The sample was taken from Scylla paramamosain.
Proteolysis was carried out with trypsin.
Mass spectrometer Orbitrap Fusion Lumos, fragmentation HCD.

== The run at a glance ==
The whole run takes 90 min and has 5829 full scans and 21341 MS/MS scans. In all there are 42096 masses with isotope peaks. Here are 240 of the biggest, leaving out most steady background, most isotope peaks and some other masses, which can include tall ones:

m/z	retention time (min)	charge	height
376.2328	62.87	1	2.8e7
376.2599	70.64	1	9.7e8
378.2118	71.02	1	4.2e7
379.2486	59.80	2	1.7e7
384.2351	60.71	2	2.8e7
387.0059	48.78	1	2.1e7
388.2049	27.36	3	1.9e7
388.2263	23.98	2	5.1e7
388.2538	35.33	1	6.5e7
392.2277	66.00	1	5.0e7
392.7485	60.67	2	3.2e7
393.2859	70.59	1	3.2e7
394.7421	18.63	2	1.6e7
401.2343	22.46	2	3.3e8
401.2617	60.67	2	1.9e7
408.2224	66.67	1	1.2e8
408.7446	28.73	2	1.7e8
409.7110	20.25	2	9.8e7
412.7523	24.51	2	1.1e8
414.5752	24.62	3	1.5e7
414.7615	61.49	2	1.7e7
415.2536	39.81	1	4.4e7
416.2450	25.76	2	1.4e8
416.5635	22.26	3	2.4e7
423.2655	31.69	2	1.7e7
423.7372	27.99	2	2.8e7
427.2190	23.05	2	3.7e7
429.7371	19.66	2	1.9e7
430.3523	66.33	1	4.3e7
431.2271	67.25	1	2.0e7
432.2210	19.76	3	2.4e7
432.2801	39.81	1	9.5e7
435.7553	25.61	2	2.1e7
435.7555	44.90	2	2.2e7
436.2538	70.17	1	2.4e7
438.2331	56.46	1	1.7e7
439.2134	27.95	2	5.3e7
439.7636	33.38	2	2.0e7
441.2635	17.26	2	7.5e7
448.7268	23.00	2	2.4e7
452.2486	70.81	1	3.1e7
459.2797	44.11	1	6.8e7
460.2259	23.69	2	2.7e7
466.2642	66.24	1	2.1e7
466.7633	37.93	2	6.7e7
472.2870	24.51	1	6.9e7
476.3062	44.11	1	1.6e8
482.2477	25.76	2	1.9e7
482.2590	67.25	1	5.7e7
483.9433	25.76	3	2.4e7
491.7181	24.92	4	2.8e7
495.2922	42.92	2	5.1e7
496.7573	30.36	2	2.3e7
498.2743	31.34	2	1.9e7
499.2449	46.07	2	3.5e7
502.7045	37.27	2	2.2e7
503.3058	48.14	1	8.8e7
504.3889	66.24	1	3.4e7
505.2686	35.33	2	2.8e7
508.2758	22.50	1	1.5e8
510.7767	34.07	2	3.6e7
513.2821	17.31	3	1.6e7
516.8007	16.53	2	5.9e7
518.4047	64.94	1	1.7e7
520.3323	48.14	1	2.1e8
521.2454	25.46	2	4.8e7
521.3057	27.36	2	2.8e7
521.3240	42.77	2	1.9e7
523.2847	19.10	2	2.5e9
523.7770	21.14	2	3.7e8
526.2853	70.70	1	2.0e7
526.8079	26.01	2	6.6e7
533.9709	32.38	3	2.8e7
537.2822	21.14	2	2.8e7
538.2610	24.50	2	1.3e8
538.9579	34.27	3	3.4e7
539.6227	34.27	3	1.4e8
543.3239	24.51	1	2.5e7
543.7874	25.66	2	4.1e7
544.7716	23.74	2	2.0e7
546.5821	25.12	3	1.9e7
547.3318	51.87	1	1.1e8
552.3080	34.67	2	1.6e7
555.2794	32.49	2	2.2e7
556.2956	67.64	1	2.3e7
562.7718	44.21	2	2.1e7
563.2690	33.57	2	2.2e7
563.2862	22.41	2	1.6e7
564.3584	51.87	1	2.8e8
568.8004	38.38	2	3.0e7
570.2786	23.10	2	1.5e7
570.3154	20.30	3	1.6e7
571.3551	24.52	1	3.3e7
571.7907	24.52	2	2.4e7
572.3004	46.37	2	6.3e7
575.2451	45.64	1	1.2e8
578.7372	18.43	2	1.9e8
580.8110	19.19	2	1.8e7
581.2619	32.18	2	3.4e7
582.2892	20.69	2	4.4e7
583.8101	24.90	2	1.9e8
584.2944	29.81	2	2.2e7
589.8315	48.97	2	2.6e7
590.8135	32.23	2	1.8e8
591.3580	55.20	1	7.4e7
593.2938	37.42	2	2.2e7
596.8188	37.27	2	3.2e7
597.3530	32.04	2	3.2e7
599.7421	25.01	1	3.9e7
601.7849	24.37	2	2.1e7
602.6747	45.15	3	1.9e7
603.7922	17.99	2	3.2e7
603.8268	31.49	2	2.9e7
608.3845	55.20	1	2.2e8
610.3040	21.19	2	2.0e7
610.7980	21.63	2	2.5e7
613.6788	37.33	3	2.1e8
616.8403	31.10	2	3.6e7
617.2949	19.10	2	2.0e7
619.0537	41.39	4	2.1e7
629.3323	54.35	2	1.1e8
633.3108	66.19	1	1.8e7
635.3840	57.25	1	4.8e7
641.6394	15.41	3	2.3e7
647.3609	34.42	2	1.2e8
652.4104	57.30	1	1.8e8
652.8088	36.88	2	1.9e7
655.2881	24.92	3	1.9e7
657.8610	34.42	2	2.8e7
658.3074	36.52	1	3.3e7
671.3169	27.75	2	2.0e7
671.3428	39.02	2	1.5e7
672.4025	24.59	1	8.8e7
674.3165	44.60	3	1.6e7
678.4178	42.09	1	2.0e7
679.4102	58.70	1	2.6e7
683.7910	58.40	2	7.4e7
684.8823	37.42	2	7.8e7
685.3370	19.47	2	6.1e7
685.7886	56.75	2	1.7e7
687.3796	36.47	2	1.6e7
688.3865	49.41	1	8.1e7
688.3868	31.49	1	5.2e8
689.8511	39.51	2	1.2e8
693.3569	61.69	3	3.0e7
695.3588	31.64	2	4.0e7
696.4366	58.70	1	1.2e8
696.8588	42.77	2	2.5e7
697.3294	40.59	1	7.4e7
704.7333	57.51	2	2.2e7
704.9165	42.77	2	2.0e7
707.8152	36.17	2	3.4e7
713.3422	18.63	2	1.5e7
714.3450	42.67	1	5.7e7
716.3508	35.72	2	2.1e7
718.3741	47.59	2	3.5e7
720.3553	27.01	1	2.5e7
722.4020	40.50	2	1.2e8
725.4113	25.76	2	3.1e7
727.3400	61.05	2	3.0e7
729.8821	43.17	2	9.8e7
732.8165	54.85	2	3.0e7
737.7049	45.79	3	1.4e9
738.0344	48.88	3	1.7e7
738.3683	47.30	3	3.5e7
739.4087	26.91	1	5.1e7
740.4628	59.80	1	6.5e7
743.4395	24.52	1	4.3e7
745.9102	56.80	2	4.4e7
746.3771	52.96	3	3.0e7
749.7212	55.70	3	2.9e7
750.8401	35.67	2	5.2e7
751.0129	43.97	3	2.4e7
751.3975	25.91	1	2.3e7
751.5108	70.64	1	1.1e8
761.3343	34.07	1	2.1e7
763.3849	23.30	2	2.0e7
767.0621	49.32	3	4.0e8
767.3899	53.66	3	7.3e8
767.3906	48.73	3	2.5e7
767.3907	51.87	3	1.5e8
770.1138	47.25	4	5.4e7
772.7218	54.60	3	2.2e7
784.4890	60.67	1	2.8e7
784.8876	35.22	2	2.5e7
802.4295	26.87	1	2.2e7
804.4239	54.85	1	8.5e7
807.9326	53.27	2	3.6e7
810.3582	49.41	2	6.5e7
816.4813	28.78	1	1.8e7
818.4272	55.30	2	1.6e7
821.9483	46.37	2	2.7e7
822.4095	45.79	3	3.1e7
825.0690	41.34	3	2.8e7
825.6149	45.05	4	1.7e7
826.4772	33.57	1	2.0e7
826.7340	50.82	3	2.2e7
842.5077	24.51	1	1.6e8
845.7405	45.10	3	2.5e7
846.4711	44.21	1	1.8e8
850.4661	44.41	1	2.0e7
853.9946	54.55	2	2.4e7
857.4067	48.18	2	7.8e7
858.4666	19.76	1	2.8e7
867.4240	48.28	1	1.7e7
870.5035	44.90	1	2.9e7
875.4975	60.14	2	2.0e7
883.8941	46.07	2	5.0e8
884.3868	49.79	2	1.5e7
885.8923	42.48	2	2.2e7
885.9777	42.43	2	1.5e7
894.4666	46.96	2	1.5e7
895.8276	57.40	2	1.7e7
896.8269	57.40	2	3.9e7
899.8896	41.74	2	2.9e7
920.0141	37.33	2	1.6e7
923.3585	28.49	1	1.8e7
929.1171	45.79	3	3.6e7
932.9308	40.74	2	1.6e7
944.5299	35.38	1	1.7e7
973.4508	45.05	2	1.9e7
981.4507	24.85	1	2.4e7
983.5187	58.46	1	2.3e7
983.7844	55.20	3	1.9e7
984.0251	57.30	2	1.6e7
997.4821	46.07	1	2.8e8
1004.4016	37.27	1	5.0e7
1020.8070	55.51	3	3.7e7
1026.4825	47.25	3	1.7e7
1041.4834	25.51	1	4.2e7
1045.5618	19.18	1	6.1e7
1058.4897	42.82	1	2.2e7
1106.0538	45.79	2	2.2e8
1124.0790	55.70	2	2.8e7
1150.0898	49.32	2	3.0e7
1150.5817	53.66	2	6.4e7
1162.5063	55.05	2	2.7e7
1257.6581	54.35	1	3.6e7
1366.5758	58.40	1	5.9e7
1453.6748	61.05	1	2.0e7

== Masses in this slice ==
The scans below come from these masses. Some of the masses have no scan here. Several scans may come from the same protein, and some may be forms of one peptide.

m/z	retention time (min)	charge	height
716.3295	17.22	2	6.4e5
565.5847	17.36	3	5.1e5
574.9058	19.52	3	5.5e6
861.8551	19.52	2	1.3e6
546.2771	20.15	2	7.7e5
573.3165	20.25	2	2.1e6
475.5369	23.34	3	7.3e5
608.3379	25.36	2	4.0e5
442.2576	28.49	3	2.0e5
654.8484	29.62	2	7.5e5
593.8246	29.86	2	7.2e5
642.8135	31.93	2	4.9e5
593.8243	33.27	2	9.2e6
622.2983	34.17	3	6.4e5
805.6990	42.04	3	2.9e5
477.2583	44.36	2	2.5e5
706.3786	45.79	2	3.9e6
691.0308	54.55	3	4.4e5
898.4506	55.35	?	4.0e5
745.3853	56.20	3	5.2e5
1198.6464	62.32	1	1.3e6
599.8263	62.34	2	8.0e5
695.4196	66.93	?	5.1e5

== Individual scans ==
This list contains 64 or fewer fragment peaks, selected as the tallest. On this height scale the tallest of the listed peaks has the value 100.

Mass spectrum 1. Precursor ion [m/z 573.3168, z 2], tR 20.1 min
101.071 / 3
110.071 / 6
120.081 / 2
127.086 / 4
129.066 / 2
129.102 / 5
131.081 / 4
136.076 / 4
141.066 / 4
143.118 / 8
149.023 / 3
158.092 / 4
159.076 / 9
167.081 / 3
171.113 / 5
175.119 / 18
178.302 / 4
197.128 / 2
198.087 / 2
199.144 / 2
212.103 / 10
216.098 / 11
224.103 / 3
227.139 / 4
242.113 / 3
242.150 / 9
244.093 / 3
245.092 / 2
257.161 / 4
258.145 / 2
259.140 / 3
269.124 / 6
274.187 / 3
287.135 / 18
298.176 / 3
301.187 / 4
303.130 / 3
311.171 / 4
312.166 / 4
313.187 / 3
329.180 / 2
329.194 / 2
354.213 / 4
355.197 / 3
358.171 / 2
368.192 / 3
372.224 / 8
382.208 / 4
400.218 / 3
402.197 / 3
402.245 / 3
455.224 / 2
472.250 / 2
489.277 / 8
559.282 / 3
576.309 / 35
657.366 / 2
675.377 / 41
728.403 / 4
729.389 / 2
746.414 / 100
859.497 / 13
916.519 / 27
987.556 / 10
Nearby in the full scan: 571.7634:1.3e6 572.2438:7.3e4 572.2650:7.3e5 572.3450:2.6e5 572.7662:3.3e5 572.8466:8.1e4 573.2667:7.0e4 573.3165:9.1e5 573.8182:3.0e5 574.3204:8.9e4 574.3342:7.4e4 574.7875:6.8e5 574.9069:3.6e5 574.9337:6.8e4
Top hit: ASAGIAVSSQVR
How sure: near certain, 99%
Lower-ranked matches: n/a
Protein: Cytochrome b-c1 complex subunit Rieske, mitochondrial (O3P69_016937, A0AAW0TUF3)
Labelled peaks: y7 at 746.414; y6 at 675.377; y5 at 576.309; y9 at 916.519; y1 at 175.119; b4 at 287.135; y8 at 859.497; SQ internal at 216.098; b3-H2O at 212.103; y10 at 987.556; b2 at 159.076; AGI internal at 242.150; a5 at 372.224; GI-CO internal at 143.118; y4 at 489.277; b4-H2O at 269.124; GI internal at 171.113; y1-NH3 at 158.092; a2 at 131.081; y2-NH3 at 257.161; y7-H2O at 728.403; b2-H2O at 141.066; b5-H2O at 382.208; SSQ internal at 303.130; a4 at 259.140; y2 at 274.187; y5-NH3 at 559.282; VSSQ internal at 402.197; imm(Q) at 101.071; b5 at 400.218; AGIA internal at 313.187; y3 at 402.245; AG internal at 129.066; SAGI internal at 329.180; y4-NH3 at 472.250; AVS internal at 258.145; y7-NH3 at 729.389; SQ-H2O internal at 198.087

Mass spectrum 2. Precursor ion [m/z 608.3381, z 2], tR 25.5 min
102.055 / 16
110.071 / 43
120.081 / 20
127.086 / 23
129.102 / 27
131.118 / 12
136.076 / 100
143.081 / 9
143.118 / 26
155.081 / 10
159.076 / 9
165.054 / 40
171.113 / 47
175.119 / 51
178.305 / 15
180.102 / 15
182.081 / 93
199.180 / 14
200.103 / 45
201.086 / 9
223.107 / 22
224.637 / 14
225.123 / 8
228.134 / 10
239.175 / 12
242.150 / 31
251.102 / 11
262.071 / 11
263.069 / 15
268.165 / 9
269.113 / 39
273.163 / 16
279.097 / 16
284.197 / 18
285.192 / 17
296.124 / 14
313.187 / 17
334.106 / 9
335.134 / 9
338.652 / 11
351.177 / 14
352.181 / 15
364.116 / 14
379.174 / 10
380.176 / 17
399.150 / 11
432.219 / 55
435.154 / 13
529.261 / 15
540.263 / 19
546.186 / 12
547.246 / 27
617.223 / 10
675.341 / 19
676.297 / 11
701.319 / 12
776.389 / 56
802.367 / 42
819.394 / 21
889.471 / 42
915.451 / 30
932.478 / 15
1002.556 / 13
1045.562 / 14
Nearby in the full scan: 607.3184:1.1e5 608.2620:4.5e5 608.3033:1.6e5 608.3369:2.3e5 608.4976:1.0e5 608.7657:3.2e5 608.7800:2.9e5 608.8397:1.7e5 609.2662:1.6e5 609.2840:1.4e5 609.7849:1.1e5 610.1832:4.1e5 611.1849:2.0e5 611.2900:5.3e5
Top hit: VAIITK(carb)DGAER
How sure: likely, 65%
Lower-ranked matches: n/a
Protein: Proteasome subunit beta (O3P69_017839, A0AAW0TIU8), if the peptide is right
Labelled peaks: y4 at 432.219; y1 at 175.119; b2 at 171.113; y7-NH3 at 802.367; y8-NH3 at 915.451; y5 at 547.246; a2 at 143.118; y7 at 819.394; b3 at 284.197; imm(E) at 102.055; y8 at 932.478; y9 at 1045.562; y6-NH3 at 701.319

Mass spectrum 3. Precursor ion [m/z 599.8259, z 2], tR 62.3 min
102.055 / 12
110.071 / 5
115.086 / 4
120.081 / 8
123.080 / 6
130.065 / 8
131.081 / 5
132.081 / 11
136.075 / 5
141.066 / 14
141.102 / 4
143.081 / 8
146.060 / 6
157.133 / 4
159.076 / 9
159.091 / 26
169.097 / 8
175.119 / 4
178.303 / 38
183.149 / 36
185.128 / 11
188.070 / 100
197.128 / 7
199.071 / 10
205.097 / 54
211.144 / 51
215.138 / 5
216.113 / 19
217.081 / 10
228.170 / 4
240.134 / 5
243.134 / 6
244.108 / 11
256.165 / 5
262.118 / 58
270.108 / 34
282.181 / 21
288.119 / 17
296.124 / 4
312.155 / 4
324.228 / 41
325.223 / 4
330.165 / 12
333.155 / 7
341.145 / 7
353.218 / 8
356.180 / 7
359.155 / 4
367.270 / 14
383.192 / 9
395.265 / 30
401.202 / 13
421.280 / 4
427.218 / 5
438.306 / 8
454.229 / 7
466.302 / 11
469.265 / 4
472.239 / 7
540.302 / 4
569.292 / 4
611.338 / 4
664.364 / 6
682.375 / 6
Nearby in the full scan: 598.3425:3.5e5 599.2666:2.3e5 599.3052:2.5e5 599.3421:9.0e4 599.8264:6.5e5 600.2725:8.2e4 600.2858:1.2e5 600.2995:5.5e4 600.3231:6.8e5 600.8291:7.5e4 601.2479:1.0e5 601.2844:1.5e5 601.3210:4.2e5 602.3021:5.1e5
Top hit: ASELAPLLAAGW
How sure: near certain, 99%
Lower-ranked matches: n/a
Protein: 4a-hydroxytetrahydrobiopterin dehydratase (O3P69_014874, A0AAW0TY68)
Labelled peaks: y2 at 262.118; y1 at 205.097; PLL internal at 324.228; b3-H2O at 270.108; LAPL internal at 395.265; imm(W) at 159.091; LAP internal at 282.181; b3 at 288.119; b2-H2O at 141.066; b4 at 401.202; imm(E) at 102.055; SEL internal at 330.165; PLLAA internal at 466.302; y2-H2O at 244.108; b2 at 159.076; b4-H2O at 383.192; b5 at 472.239; b5-H2O at 454.229; y3 at 333.155; b7-H2O at 664.364; b7 at 682.375; LAA internal at 256.165; a2 at 131.081; SEL-H2O internal at 312.155; b6 at 569.292

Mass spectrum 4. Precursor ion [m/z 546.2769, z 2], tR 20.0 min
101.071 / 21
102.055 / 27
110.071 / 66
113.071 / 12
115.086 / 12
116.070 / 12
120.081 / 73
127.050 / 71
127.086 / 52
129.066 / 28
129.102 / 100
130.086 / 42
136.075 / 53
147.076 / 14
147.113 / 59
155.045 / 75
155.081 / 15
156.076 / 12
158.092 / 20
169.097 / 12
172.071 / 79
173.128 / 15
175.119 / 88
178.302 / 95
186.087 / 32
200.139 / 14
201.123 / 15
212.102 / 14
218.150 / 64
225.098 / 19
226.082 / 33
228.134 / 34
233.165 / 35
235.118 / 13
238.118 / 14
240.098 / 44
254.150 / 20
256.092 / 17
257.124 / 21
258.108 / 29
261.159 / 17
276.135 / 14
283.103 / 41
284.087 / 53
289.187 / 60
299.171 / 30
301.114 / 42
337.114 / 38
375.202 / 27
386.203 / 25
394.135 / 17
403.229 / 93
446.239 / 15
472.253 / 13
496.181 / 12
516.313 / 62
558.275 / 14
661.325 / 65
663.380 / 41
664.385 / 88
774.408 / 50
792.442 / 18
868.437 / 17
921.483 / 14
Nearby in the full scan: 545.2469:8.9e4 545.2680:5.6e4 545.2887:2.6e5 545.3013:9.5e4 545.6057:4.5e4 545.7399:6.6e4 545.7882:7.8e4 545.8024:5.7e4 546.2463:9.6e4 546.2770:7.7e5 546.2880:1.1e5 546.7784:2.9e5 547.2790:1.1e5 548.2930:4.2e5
Top hit: (ac)-M(ox)KLTEQQR
How sure: toss-up, 40%
Lower-ranked matches: n/a
Protein: 4a-hydroxytetrahydrobiopterin dehydratase (O3P69_014874, A0AAW0TY68), if the peptide is right
Labelled peaks: y1 at 175.119; b5 at 661.325; y6 at 774.408; imm(E) at 102.055; imm(Q) at 101.071; b2-CH4SO at 254.150; y1-NH3 at 158.092

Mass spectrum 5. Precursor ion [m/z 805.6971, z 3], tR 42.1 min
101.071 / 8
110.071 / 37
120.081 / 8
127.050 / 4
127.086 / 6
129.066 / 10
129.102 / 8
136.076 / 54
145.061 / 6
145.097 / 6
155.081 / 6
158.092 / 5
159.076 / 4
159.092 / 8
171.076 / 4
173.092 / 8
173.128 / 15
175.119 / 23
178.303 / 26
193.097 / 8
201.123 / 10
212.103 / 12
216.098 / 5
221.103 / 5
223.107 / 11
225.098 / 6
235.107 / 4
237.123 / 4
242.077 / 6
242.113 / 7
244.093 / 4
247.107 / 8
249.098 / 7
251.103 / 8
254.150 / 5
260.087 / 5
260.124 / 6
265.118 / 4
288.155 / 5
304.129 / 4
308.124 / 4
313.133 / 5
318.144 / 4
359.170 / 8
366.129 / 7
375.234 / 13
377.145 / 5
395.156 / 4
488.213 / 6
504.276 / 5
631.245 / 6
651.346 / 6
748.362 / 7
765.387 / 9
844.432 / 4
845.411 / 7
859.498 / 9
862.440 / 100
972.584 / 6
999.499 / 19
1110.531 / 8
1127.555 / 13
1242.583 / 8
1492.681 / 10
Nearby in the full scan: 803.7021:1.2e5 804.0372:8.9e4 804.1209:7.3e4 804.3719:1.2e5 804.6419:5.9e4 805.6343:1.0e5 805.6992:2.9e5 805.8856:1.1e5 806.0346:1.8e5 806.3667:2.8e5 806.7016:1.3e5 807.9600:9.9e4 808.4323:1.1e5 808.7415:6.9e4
Top hit: AGSN(deam)GYTASISYDQHPNFESLR
How sure: very likely, 90%
Lower-ranked matches: n/a
Protein: Pro-resilin (O3P69_000298, A0AAW0UWU3)
Labelled peaks: y7 at 862.440; imm(Y) at 136.076; imm(H) at 110.071; y1 at 175.119; y8 at 999.499; SI-CO internal at 173.128; y3 at 375.234; y9 at 1127.555; PN internal at 212.103; SY-CO internal at 223.107; y12 at 1492.681; SI internal at 201.123; b2 at 129.066; y6 at 765.387; imm(F) at 120.081; y10 at 1242.583; y9-NH3 at 1110.531; TA internal at 173.092; YT-H2O internal at 247.107; PNF internal at 359.170; SY internal at 251.103; a2 at 101.071; TAS-H2O internal at 242.113; SYD internal at 366.129; y6-NH3 at 748.362; y7-NH3 at 845.411; y5 at 651.346; PNFE internal at 488.213; TAS internal at 260.124; GS internal at 145.061; GSN(deam)-H2O internal at 242.077; TA-CO internal at 145.097; TA-H2O internal at 155.081; b3 at 216.098; y4 at 504.276; GSN(deam) internal at 260.087; SIS internal at 288.155; y1-NH3 at 158.092; y7-H2O at 844.432; GS-H2O internal at 127.050; DQ internal at 244.093; AS internal at 159.076; YT-CO internal at 237.123; YT internal at 265.118

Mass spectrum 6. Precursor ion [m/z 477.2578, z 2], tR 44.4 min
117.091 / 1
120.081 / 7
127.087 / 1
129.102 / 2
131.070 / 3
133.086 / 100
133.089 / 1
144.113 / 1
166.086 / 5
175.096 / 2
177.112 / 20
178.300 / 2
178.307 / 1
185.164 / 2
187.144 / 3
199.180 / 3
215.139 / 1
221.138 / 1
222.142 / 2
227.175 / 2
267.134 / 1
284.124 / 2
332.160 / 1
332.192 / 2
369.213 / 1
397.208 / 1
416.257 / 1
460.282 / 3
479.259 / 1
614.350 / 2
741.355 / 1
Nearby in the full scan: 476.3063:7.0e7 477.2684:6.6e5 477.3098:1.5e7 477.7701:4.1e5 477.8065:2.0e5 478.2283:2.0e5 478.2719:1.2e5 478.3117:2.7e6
Top hit: VLDFFGGAK
How sure: likely, 80%
Lower-ranked matches: n/a
Protein: CREG-like beta-barrel domain-containing protein (O3P69_000307, A0AAW0UWT1), if the peptide is right
Labelled peaks: imm(F) at 120.081; a2 at 185.164; y4 at 332.192; y1-H2O at 129.102; y7 at 741.355; y5 at 479.259

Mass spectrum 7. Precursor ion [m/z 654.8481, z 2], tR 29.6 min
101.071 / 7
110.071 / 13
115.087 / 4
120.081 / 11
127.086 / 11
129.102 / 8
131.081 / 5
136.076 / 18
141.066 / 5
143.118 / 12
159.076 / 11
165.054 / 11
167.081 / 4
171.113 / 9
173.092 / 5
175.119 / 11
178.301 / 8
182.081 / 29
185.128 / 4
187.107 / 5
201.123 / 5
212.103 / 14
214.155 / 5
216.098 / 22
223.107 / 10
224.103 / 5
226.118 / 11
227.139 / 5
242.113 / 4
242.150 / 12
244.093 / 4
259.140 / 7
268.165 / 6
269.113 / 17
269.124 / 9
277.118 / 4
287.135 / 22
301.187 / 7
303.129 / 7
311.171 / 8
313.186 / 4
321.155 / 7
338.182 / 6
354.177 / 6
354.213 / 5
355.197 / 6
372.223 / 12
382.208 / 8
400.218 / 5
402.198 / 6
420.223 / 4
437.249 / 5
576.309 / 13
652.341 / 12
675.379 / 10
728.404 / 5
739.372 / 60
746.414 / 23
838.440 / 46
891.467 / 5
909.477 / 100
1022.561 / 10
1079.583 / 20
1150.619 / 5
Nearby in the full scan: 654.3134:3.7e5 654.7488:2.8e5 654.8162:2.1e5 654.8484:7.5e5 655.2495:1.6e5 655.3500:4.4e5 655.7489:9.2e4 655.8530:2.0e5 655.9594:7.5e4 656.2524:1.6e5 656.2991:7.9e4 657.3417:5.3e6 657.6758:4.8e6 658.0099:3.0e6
Relative to scan 1, this peptide measures about 163.06 Da heavier. Shared peaks include that scan's b2, b4 and b5. Moved by the same mass: that scan's y1 to 338.182 (y2 here), y2 to 437.249 (y3 here), y4 to 652.341 (y5 here), y5 to 739.372 (y6 here), y6 to 838.440 (y7 here).
Top hit: ASAGIAVSSQVRY
How sure: near certain, 99%
Lower-ranked matches: n/a
Protein: Cytochrome b-c1 complex subunit Rieske, mitochondrial (O3P69_016937, A0AAW0TUF3)
Labelled peaks: y8 at 909.477; y6 at 739.372; y7 at 838.440; y1 at 182.081; SQ internal at 216.098; b4 at 287.135; y10 at 1079.583; imm(Y) at 136.076; b3-H2O at 212.103; y5 at 652.341; AGI internal at 242.150; GI-CO internal at 143.118; a5 at 372.223; b2 at 159.076; y9 at 1022.561; b4-H2O at 269.124; GI internal at 171.113; b5-H2O at 382.208; imm(Q) at 101.071; SSQ internal at 303.129; a4 at 259.140; y2-NH3 at 321.155; y2 at 338.182; VSSQ internal at 402.198; b5 at 400.218; y11 at 1150.619; VS internal at 187.107; y3 at 437.249; b2-H2O at 141.066; a2 at 131.081; y8-H2O at 891.467; AGIA internal at 313.186; y3-NH3 at 420.223; IA internal at 185.128

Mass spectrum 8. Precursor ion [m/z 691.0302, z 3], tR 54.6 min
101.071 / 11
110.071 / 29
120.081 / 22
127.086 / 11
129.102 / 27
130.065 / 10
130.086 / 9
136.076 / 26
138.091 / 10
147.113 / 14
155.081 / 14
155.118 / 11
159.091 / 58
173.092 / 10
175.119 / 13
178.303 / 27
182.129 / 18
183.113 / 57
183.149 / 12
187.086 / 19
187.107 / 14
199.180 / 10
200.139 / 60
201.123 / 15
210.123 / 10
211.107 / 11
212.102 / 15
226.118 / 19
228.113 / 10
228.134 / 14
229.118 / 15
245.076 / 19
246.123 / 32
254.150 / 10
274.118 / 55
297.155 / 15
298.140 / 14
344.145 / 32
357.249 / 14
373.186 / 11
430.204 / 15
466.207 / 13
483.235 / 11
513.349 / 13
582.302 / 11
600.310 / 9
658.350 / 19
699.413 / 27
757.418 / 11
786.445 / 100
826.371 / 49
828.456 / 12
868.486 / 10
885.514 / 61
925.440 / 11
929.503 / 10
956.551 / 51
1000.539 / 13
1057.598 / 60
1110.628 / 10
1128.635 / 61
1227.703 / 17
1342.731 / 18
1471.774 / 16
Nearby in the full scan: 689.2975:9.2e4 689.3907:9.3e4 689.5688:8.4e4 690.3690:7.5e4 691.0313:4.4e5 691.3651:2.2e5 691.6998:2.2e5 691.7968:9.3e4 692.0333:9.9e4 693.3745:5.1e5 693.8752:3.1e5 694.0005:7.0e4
Top hit: QVSWVEDVATAVSGERPIK
How sure: near certain, 99%
Lower-ranked matches: n/a
Protein: Translocon-associated protein subunit delta (O3P69_010882, A0AAW0TG17)
Labelled peaks: y7 at 786.445; y11 at 1128.635; y8 at 885.514; y10 at 1057.598; a2 at 200.139; imm(W) at 159.091; SW internal at 274.118; y9 at 956.551; b7-H2O at 826.371; VED internal at 344.145; SW-CO internal at 246.123; y1-H2O at 129.102; y6 at 699.413; ED internal at 245.076; y13 at 1342.731; y12 at 1227.703; y14 at 1471.774; SGER internal at 430.204; b3-H2O at 297.155; VE-CO internal at 201.123; VE internal at 229.118; b2 at 228.134; y3 at 357.249; AT-H2O internal at 155.081; y1 at 147.113; b3-NH3 at 298.140; VS internal at 187.107; y4 at 513.349; VSW internal at 373.186; b8-H2O at 925.440; b5-H2O at 582.302; a1 at 101.071; b4-H2O at 483.235; b2-NH3 at 211.107; AT internal at 173.092; b2-H2O at 210.123; y8-NH3 at 868.486; y11-H2O at 1110.628; b5 at 600.310; y1-NH3 at 130.086

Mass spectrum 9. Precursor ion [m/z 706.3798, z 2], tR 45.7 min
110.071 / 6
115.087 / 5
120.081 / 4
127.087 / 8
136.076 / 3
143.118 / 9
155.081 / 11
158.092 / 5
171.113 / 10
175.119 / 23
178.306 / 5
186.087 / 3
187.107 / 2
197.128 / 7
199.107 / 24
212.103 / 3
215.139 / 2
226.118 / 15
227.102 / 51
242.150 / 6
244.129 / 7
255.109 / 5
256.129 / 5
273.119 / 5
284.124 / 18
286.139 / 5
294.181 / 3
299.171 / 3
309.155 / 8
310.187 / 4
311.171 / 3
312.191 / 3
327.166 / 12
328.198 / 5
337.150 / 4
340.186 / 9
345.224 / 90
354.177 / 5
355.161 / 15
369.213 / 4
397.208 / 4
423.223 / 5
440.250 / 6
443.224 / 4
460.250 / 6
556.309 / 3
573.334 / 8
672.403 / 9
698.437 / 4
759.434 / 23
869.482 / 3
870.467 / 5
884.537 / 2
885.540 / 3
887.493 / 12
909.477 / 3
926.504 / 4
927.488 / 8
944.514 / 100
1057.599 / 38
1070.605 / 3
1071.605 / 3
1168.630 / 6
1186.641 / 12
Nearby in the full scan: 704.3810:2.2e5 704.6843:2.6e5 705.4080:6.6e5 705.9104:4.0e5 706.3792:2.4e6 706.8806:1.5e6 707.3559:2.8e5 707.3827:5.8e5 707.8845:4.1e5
Top hit: AGPEIGQSVLDGIR
How sure: near certain, 99%
Lower-ranked matches: n/a
Protein: Pro-resilin (O3P69_000298, A0AAW0UWU3)
Labelled peaks: y9 at 944.514; y3 at 345.224; PE internal at 227.102; y10 at 1057.599; PE-CO internal at 199.107; y7 at 759.434; y1 at 175.119; GPE internal at 284.124; b3 at 226.118; b4 at 355.161; a4 at 327.166; y11 at 1186.641; y8 at 887.493; GP internal at 155.081; IG internal at 171.113; y6 at 672.403; PEI internal at 340.186; IG-CO internal at 143.118; y5 at 573.334; y9-NH3 at 927.488; GP-CO internal at 127.087; y4 at 460.250; y11-H2O at 1168.630; y1-NH3 at 158.092; y3-NH3 at 328.198; GQS internal at 273.119; GQS-H2O internal at 255.109; LDG internal at 286.139; y8-NH3 at 870.467; y9-H2O at 926.504; y4-NH3 at 443.224; b4-H2O at 337.150; GPEI internal at 397.208; GQ internal at 186.087; y5-NH3 at 556.309; y8-H2O at 869.482; IGQ internal at 299.171; SV internal at 187.107

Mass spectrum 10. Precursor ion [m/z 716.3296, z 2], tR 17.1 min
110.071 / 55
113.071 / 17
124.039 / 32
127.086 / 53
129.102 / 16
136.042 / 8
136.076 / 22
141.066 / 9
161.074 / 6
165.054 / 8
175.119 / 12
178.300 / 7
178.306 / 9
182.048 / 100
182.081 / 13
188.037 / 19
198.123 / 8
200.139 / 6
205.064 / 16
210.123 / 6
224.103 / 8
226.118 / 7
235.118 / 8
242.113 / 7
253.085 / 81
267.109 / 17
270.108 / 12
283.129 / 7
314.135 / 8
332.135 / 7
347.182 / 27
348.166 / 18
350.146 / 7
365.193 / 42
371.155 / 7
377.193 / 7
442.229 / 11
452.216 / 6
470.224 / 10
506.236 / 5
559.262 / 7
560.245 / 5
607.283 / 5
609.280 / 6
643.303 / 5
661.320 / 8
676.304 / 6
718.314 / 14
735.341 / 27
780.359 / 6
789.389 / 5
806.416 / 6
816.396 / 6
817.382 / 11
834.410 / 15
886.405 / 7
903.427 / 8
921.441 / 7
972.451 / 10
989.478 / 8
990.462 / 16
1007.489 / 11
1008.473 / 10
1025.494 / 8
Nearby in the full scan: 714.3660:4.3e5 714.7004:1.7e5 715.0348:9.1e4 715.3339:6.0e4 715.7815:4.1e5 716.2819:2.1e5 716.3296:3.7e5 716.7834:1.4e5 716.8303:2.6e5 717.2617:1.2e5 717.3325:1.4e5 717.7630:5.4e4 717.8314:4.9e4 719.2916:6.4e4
Top hit: unassigned

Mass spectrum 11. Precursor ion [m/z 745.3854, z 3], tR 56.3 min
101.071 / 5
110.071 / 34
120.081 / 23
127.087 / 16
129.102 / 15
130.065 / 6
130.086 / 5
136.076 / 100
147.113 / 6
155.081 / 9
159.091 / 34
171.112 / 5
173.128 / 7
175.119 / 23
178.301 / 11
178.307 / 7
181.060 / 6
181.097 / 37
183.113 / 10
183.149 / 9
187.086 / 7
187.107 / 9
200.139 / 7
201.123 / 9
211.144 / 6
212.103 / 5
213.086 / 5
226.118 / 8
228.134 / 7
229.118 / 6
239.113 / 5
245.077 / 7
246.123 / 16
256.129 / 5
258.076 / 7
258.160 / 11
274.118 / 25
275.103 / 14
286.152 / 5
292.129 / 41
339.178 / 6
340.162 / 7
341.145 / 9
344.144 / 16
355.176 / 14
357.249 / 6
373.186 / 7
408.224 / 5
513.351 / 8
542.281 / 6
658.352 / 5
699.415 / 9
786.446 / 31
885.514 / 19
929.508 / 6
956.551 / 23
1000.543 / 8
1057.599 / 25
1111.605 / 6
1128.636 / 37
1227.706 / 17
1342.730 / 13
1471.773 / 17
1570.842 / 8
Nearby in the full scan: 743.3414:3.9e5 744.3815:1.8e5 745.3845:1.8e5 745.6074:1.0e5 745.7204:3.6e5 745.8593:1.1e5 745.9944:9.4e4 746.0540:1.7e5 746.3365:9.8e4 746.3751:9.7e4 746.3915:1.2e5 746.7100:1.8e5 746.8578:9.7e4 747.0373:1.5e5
Compared with scan 8, the neutral mass is about 163.07 Da heavier. Shared peaks include scan 8's y7, y8, y9, y10, y11, y12, y13 and y14.
Top hit: YQVSWVEDVATAVSGERPIK
How sure: near certain, 99%
Lower-ranked matches: n/a
Protein: Translocon-associated protein subunit delta (O3P69_010882, A0AAW0TG17)
Labelled peaks: imm(Y) at 136.076; b2 at 292.129; y11 at 1128.636; imm(W) at 159.091; y7 at 786.446; b2-H2O at 274.118; y10 at 1057.599; y9 at 956.551; y8 at 885.514; y14 at 1471.773; y12 at 1227.706; VED internal at 344.144; y1-H2O at 129.102; b2-NH3 at 275.103; y13 at 1342.730; WV-CO internal at 258.160; PI-CO internal at 183.149; y6 at 699.415; VE-CO internal at 201.123; VS internal at 187.107; y4 at 513.351; y15 at 1570.842; ED internal at 245.077; b3-H2O at 373.186; QV internal at 228.134; QV-CO internal at 200.139; VE internal at 229.118; y1 at 147.113; y3 at 357.249; PI internal at 211.144; y11-NH3 at 1111.605; WV internal at 286.152; VA internal at 171.112; imm(Q) at 101.071; y1-NH3 at 130.086

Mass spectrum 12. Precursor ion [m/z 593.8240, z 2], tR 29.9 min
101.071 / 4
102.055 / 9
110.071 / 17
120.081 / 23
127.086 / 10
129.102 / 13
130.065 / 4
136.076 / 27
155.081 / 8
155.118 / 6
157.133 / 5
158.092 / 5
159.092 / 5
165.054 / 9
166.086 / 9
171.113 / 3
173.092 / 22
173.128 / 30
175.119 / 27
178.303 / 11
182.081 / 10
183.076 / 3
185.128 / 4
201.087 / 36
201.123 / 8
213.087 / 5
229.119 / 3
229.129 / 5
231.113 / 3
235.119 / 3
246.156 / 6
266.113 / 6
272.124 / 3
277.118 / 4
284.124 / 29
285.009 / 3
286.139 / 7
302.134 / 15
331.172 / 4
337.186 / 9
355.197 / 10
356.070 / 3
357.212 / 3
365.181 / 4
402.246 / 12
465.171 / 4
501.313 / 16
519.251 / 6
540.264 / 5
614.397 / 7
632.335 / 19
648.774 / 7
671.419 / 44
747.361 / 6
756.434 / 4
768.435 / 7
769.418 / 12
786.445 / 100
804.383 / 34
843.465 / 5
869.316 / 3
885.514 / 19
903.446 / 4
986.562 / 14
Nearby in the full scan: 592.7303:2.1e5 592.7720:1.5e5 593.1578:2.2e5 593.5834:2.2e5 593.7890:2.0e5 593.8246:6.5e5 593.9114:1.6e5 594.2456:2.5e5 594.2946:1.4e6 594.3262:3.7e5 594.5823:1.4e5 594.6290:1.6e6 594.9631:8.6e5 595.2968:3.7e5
Top hit: AETVDGIVGVAR
How sure: near certain, 99%
Lower-ranked matches: n/a
Protein: Translocon-associated protein subunit delta (O3P69_010882, A0AAW0TG17)
Labelled peaks: y8 at 786.445; y7 at 671.419; b2 at 201.087; TV-CO internal at 173.128; b3-H2O at 284.124; y1 at 175.119; a2 at 173.092; y9 at 885.514; y5 at 501.313; b3 at 302.134; y10 at 986.562; y4 at 402.246; y8-NH3 at 769.418; imm(E) at 102.055; TV internal at 201.123; y6 at 614.397; y8-H2O at 768.435; DGI internal at 286.139; y2 at 246.156; y1-NH3 at 158.092; y2-NH3 at 229.129; b2-H2O at 183.076; GI internal at 171.113; VDG internal at 272.124

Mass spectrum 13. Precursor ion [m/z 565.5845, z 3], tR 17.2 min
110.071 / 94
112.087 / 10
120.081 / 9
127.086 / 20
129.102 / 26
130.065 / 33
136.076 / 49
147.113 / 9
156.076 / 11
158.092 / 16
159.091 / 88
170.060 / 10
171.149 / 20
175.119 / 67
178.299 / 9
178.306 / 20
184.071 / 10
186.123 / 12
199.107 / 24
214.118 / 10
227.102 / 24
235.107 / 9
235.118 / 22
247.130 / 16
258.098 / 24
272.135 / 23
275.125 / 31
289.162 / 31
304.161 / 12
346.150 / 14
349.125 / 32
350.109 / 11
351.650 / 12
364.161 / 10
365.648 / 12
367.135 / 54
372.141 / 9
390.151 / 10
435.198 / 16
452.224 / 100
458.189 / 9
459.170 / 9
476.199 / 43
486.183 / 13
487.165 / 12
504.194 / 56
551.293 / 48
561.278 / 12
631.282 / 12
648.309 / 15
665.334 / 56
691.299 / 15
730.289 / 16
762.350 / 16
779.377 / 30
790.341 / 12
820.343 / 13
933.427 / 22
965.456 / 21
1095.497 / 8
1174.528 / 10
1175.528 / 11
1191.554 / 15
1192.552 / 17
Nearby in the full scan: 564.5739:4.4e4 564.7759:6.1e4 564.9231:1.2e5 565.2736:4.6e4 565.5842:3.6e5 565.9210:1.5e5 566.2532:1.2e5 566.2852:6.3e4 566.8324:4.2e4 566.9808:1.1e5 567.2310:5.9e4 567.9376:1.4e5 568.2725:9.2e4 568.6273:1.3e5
Top hit: NDHHPEWNNVYNR
How sure: near certain, 99%
Lower-ranked matches: n/a
Protein: 4a-hydroxytetrahydrobiopterin dehydratase (O3P69_014874, A0AAW0TY68)
Labelled peaks: y3 at 452.224; imm(H) at 110.071; imm(W) at 159.091; y1 at 175.119; y5 at 665.334; b4 at 504.194; b3 at 367.135; imm(Y) at 136.076; y4 at 551.293; a4 at 476.199; b3-H2O at 349.125; HH internal at 275.125; y2 at 289.162; y6 at 779.377; PE internal at 227.102; PE-CO internal at 199.107; y2-NH3 at 272.135; HP internal at 235.118; y7 at 965.456; y9 isotope at 1192.552; y3-NH3 at 435.198; b6 at 730.289; y1-NH3 at 158.092; y6-NH3 at 762.350; HH-CO internal at 247.130; y9 at 1191.554; y5-NH3 at 648.309; HPE-H2O internal at 346.150; b4-H2O at 486.183; b6++ at 365.648; b4-NH3 at 487.165; NV-CO internal at 186.123; b3-NH3 at 350.109; y9-NH3 isotope at 1175.528; imm(R-NH3) at 112.087; HPE internal at 364.161; b3++ at 184.071; DHH internal at 390.151; y9-NH3 at 1174.528; NV internal at 214.118

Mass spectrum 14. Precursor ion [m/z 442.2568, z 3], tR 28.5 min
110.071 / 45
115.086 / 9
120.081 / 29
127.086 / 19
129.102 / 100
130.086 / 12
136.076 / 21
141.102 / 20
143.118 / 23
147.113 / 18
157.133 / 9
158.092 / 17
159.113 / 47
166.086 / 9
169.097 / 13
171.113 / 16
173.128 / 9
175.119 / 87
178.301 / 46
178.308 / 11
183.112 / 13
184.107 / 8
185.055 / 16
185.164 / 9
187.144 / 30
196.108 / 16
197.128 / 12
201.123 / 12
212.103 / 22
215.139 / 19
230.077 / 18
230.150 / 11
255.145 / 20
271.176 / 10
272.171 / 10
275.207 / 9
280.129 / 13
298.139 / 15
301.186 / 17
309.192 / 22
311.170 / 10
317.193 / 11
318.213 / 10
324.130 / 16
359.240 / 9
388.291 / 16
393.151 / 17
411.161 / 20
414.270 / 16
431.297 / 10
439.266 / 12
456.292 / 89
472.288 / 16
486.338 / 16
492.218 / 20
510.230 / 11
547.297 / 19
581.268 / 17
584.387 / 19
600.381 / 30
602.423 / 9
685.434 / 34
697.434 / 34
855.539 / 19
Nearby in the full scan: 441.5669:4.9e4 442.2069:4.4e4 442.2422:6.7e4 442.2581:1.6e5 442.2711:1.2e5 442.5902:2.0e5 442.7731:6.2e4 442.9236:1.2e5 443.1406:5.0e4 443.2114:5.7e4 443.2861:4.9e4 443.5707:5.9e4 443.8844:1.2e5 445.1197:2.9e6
Top hit: ADHSVAVTLLK(carb)K
How sure: very likely, 85%
Lower-ranked matches: n/a
Protein: Sex-regulated protein janus-A (O3P69_019147, A0AAW0SUM7)
Labelled peaks: y1-H2O at 129.102; imm(H) at 110.071; b5-H2O at 492.218; b4 at 411.161; y1 at 147.113; b4-H2O at 393.151; b6 at 581.268; y2-NH3 at 301.186; b3 at 324.130; y3-NH3 at 414.270; y1-NH3 at 130.086; b5 at 510.230; y2 at 318.213; y3 at 431.297

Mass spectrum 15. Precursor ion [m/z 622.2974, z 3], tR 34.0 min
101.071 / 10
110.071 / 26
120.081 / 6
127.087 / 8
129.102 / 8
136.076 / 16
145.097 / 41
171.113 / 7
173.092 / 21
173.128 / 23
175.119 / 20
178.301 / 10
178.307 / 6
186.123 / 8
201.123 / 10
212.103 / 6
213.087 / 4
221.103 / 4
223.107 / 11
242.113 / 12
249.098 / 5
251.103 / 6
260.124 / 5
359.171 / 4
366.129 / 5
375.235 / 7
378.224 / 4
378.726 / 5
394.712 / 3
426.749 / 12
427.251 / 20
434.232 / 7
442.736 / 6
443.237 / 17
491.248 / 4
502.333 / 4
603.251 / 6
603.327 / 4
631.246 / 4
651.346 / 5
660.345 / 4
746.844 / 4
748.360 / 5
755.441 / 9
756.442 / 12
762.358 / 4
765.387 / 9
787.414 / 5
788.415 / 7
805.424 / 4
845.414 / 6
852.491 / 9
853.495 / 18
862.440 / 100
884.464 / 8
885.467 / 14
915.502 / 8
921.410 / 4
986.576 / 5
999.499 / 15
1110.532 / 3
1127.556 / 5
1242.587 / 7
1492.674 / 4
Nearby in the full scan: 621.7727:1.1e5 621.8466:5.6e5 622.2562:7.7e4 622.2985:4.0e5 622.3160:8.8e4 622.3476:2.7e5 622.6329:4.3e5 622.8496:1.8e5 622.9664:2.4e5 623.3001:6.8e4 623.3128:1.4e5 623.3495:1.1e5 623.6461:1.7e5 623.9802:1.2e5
Against scan 5, this peptide measures about 550.20 Da lighter. Recurring here: that scan's y3, y5, y6, y7, y8, y9, y10 and y12.
Top hit: TASISYDQHPNFESLR
How sure: near certain, 99%
Lower-ranked matches: n/a
Protein: Pro-resilin (O3P69_000298, A0AAW0UWU3)
Labelled peaks: y7 at 862.440; a2 at 145.097; imm(H) at 110.071; SI-CO internal at 173.128; b2 at 173.092; y1 at 175.119; imm(Y) at 136.076; y8 at 999.499; b3-H2O at 242.113; SY-CO internal at 223.107; imm(Q) at 101.071; SI internal at 201.123; y6 at 765.387; y10 at 1242.587; y3 at 375.235; imm(F) at 120.081; PN internal at 212.103; SY internal at 251.103; y7-NH3 at 845.414; SYD internal at 366.129; b3 at 260.124; y5 at 651.346; y9 at 1127.556; y6-NH3 at 748.360; PNF internal at 359.171; y12++ at 746.844; y8-H2O++ at 491.248; y12 at 1492.674; y9-NH3 at 1110.532

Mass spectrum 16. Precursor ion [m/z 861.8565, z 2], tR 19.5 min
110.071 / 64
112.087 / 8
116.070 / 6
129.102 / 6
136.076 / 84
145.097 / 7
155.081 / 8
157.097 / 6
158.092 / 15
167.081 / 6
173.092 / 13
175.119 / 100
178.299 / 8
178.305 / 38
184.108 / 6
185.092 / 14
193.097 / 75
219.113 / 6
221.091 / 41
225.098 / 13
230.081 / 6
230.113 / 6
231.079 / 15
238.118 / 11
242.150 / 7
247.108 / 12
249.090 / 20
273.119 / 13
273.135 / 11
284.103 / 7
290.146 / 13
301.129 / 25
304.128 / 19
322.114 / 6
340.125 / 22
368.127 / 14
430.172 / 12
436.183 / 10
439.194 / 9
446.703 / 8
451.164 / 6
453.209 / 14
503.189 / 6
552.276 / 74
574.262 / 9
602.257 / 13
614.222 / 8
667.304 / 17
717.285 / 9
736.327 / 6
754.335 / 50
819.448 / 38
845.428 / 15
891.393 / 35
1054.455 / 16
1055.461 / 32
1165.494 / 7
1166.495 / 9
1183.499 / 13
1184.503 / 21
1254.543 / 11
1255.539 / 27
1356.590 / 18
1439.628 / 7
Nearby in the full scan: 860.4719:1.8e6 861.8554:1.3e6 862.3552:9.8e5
Top hit: GYM(ox)TAEYHSDVYDR
How sure: near certain, 99%
Lower-ranked matches: n/a
Protein: Sex-regulated protein janus-A (O3P69_019147, A0AAW0SUM7)
Labelled peaks: y1 at 175.119; imm(Y) at 136.076; a2 at 193.097; y4 at 552.276; imm(H) at 110.071; y6 at 754.335; b2 at 221.091; y7 at 891.393; YH internal at 301.129; HSD internal at 340.125; M(ox)T internal at 249.090; b3-CH4SO at 304.128; y5 at 667.304; y8 at 1054.455; y1-NH3 at 158.092; M(ox)T-H2O internal at 231.079; y3 at 453.209; b3 at 368.127; HS internal at 225.098; y2-NH3 at 273.119; y9 at 1183.499; y2 at 290.146; TA internal at 173.092; EYH internal at 430.172; y10 at 1254.543; YH-CO internal at 273.135; y3-NH3 at 436.183; HSDV internal at 439.194; y9-H2O isotope at 1166.495; b12++ at 717.285; TA-H2O internal at 155.081; imm(R-NH3) at 112.087; y9-H2O at 1165.494; TA-CO internal at 145.097; YHSD internal at 503.189; b4-H2O at 451.164; HSD-H2O internal at 322.114; y6-H2O at 736.327

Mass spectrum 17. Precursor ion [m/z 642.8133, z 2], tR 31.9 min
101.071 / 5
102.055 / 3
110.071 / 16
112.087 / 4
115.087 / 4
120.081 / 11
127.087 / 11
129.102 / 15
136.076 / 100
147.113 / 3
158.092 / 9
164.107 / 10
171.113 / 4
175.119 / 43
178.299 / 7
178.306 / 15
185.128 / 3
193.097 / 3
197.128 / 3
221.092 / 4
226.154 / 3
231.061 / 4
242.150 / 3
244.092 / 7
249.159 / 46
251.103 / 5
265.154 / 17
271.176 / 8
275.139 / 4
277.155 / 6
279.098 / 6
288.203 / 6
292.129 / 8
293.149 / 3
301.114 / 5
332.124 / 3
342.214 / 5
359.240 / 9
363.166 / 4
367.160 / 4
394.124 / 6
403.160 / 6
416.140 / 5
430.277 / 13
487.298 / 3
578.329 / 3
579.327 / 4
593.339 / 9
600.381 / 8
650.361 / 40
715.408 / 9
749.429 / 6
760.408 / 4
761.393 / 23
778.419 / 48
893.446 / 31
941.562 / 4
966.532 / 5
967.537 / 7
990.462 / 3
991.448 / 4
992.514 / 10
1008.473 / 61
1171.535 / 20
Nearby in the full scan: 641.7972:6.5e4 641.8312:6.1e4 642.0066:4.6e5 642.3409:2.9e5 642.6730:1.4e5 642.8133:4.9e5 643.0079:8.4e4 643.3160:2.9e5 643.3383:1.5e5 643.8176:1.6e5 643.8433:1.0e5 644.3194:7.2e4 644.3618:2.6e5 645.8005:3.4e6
Top hit: LYDDQGYAALR
How sure: near certain, 99%
Lower-ranked matches: n/a
Protein: Translocon-associated protein subunit delta (O3P69_010882, A0AAW0TG17)
Labelled peaks: imm(Y) at 136.076; y9 at 1008.473; y7 at 778.419; a2 at 249.159; y1 at 175.119; y6 at 650.361; y8 at 893.446; y7-NH3 at 761.393; y10 at 1171.535; y4 at 430.277; y5 at 593.339; y3 at 359.240; y1-NH3 at 158.092; GYA internal at 292.129; y2-NH3 at 271.176; DQ internal at 244.092; y2 at 288.203; YDD internal at 394.124; b2 at 277.155; YD internal at 279.098; DQG internal at 301.114; DDQG internal at 416.140; imm(Q) at 101.071; y3-NH3 at 342.214; YD-CO internal at 251.103; y9-NH3 at 991.448; DD internal at 231.061; GY internal at 221.092; GYAA internal at 363.166; imm(R-NH3) at 112.087; GY-CO internal at 193.097; AL internal at 185.128; y9-H2O at 990.462

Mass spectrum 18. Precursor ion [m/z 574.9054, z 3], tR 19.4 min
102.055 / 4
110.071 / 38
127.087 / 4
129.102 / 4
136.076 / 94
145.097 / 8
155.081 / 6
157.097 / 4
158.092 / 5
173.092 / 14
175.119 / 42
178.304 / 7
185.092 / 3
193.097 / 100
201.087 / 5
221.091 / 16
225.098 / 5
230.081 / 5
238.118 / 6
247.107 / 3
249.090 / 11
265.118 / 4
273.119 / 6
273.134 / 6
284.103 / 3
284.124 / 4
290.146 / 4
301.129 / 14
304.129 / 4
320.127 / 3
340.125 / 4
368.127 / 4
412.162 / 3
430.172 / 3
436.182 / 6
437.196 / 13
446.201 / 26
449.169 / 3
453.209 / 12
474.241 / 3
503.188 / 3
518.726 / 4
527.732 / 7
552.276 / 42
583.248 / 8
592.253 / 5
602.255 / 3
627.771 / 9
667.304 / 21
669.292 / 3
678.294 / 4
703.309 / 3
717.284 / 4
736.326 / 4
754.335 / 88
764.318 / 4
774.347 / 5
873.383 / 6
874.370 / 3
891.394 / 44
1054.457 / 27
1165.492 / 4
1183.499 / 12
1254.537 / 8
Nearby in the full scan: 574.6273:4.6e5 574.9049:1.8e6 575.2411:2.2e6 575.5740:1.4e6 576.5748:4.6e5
The same neutral mass as scan 16, in a different charge state and at about the same time. Shared peaks include scan 16's y3, y4, y5, y6, y7, y8, y9 and y10.
Top hit: GYM(ox)TAEYHSDVYDR
How sure: near certain, 99%
Lower-ranked matches: n/a
Protein: Sex-regulated protein janus-A (O3P69_019147, A0AAW0SUM7)
Labelled peaks: a2 at 193.097; imm(Y) at 136.076; y6 at 754.335; y7 at 891.394; y4 at 552.276; y1 at 175.119; imm(H) at 110.071; y8 at 1054.457; y7++ at 446.201; y5 at 667.304; b2 at 221.091; YH internal at 301.129; TA internal at 173.092; y7-H2O++ at 437.196; y9 at 1183.499; y3 at 453.209; M(ox)T internal at 249.090; y10++ at 627.771; TA-CO internal at 145.097; y10 at 1254.537; y9-H2O++ at 583.248; y8++ at 527.732; YH-CO internal at 273.134; y2-NH3 at 273.119; y3-NH3 at 436.182; TA-H2O internal at 155.081; y7-H2O at 873.383; AE internal at 201.087; HS internal at 225.098; y9++ at 592.253; y1-NH3 at 158.092; y2 at 290.146; y6-H2O at 736.326; b12++ at 717.284; b3-CH4SO at 304.129; y8-H2O++ at 518.726; HSD internal at 340.125; imm(E) at 102.055; y9-H2O at 1165.492; y11++ at 678.294; b3 at 368.127; EYH-H2O internal at 412.162; M(ox)TA internal at 320.127; M(ox)TAE internal at 449.169; y7-NH3 at 874.370; YHSD internal at 503.188; EYH internal at 430.172; y11-H2O++ at 669.292

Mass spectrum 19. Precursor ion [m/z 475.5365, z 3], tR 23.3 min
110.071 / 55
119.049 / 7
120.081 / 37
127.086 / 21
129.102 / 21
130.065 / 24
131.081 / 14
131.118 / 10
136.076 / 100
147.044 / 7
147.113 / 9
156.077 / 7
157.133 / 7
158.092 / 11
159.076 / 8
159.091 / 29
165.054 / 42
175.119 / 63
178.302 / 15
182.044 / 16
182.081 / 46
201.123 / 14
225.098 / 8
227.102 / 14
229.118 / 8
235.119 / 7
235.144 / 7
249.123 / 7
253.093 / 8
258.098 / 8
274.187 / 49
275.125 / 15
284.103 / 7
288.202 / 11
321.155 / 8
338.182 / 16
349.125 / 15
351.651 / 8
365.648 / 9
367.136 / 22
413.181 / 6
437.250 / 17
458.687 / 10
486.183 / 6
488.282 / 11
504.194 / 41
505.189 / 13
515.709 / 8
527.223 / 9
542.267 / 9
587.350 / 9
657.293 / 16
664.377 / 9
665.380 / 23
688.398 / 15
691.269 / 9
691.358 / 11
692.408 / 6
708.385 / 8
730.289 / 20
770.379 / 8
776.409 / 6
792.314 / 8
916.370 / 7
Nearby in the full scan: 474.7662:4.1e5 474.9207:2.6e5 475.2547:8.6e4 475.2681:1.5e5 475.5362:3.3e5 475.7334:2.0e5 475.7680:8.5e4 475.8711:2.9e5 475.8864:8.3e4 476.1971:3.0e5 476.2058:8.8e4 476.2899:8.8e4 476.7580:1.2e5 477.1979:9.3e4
Compared with scan 13, this peptide measures about 270.14 Da lighter. The peaks in common include that scan's b3, b4, b6 and b6++. Moved by the same mass: scan 13's y3 to 182.081 (y1 here).
Top hit: NDHHPEWNNVY
How sure: near certain, 99%
Lower-ranked matches: n/a
Protein: 4a-hydroxytetrahydrobiopterin dehydratase (O3P69_014874, A0AAW0TY68)
Labelled peaks: imm(Y) at 136.076; imm(H) at 110.071; y1 at 182.081; b4 at 504.194; imm(W) at 159.091; b3 at 367.136; b6 at 730.289; b3-H2O at 349.125; b7++ at 458.687; b6++ at 365.648; PEWN internal at 527.223; b8++ at 515.709; b7 at 916.370; PEW internal at 413.181; b4-H2O at 486.183

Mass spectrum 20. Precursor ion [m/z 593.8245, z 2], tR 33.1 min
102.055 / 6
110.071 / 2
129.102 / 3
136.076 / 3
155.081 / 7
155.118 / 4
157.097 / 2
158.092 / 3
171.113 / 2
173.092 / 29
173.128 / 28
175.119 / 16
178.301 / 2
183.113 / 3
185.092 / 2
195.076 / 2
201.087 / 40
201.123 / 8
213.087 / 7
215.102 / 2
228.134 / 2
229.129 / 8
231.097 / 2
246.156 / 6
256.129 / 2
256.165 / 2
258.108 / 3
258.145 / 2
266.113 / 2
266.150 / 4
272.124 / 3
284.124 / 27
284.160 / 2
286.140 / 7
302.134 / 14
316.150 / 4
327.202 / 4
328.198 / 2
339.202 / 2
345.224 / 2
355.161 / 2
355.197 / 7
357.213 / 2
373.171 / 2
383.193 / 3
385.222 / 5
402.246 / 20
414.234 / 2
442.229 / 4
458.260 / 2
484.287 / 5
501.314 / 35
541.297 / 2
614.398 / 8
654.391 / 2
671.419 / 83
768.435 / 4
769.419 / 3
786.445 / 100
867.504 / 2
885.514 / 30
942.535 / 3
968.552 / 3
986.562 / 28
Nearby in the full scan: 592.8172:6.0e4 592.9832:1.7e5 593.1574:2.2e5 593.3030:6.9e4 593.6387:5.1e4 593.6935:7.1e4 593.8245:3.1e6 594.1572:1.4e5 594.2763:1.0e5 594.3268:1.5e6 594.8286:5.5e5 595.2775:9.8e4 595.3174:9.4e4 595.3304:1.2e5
Same precursor as scan 12, but 3 min later. Recurring here: scan 12's y2, y4, y5, y6, y7, y8, y9 and y10.
Top hit: AETVDGIVGVAR
How sure: near certain, 99%
Lower-ranked matches: n/a
Protein: Translocon-associated protein subunit delta (O3P69_010882, A0AAW0TG17)
Labelled peaks: y8 at 786.445; y7 at 671.419; b2 at 201.087; y5 at 501.314; y9 at 885.514; a2 at 173.092; TV-CO internal at 173.128; y10 at 986.562; b3-H2O at 284.124; y4 at 402.246; y1 at 175.119; b3 at 302.134; y6 at 614.398; TV internal at 201.123; y2-NH3 at 229.129; ET-H2O internal at 213.087; DGI internal at 286.140; y2 at 246.156; imm(E) at 102.055; y4-NH3 at 385.222; y5-NH3 at 484.287; GIVG internal at 327.202; TVD internal at 316.150; y8-H2O at 768.435; y8-NH3 at 769.419; VDG internal at 272.124; TV-H2O internal at 183.113; y1-NH3 at 158.092; y10-H2O at 968.552; VG-CO internal at 129.102; b4-H2O at 383.193; VGV internal at 256.165; y3 at 345.224; y7-NH3 at 654.391; ET internal at 231.097; VG internal at 157.097; TVDG internal at 373.171; y3-NH3 at 328.198; GI internal at 171.113; GVA internal at 228.134; y9-H2O at 867.504; VD internal at 215.102

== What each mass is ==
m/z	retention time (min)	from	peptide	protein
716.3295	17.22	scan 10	unassigned	-
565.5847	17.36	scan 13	NDHHPEWNNVYNR	4a-hydroxytetrahydrobiopterin dehydratase (A0AAW0TY68)
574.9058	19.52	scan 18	GYM(ox)TAEYHSDVYDR	Sex-regulated protein janus-A (A0AAW0SUM7)
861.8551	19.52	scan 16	GYM(ox)TAEYHSDVYDR	Sex-regulated protein janus-A (A0AAW0SUM7)
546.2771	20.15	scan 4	(ac)-M(ox)KLTEQQR (only a guess)	4a-hydroxytetrahydrobiopterin dehydratase (A0AAW0TY68), if the peptide is right
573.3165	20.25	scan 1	ASAGIAVSSQVR	Cytochrome b-c1 complex subunit Rieske, mitochondrial (A0AAW0TUF3)
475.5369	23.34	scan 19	NDHHPEWNNVY	4a-hydroxytetrahydrobiopterin dehydratase (A0AAW0TY68)
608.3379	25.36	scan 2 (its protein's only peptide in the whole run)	VAIITK(carb)DGAER (uncertain)	Proteasome subunit beta (A0AAW0TIU8), if the peptide is right (rests on one peptide)
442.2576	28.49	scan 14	ADHSVAVTLLK(carb)K	Sex-regulated protein janus-A (A0AAW0SUM7)
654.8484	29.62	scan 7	ASAGIAVSSQVRY	Cytochrome b-c1 complex subunit Rieske, mitochondrial (A0AAW0TUF3)
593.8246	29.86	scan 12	AETVDGIVGVAR	Translocon-associated protein subunit delta (A0AAW0TG17)
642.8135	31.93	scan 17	LYDDQGYAALR	Translocon-associated protein subunit delta (A0AAW0TG17)
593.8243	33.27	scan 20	AETVDGIVGVAR	Translocon-associated protein subunit delta (A0AAW0TG17)
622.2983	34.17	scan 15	TASISYDQHPNFESLR	Pro-resilin (A0AAW0UWU3)
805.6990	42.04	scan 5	AGSN(deam)GYTASISYDQHPNFESLR	Pro-resilin (A0AAW0UWU3)
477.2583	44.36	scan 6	VLDFFGGAK (uncertain)	CREG-like beta-barrel domain-containing protein (A0AAW0UWT1), if the peptide is right
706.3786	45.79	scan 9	AGPEIGQSVLDGIR	Pro-resilin (A0AAW0UWU3)
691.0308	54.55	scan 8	QVSWVEDVATAVSGERPIK	Translocon-associated protein subunit delta (A0AAW0TG17)
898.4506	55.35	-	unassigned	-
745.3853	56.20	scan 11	YQVSWVEDVATAVSGERPIK	Translocon-associated protein subunit delta (A0AAW0TG17)
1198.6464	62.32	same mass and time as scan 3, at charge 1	ASELAPLLAAGW	4a-hydroxytetrahydrobiopterin dehydratase (A0AAW0TY68)
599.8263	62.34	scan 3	ASELAPLLAAGW	4a-hydroxytetrahydrobiopterin dehydratase (A0AAW0TY68)
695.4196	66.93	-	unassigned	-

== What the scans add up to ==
- Scans 1 and 7: 2 peptides of Cytochrome b-c1 complex subunit Rieske, mitochondrial (O3P69_016937, A0AAW0TUF3). These scans cover residues 65-77 of its 274 residues.
- Scans 3, 13 and 19: 3 peptides of 4a-hydroxytetrahydrobiopterin dehydratase (O3P69_014874, A0AAW0TY68). These scans cover residues 9-20 and 55-67 of its 98 residues. Scan 4 may belong here too.
- Scans 5, 9 and 15: 3 peptides of Pro-resilin (O3P69_000298, A0AAW0UWU3). These scans cover residues 87-108 and 116-129 of its 224 residues.
- Scans 8, 11, 12, 17 and 20: 4 peptides of Translocon-associated protein subunit delta (O3P69_010882, A0AAW0TG17). These scans cover residues 62-73 and 80-110 of its 167 residues.
- Scans 14, 16 and 18: 2 peptides of Sex-regulated protein janus-A (O3P69_019147, A0AAW0SUM7). These scans cover residues 52-65 and 106-117 of its 132 residues.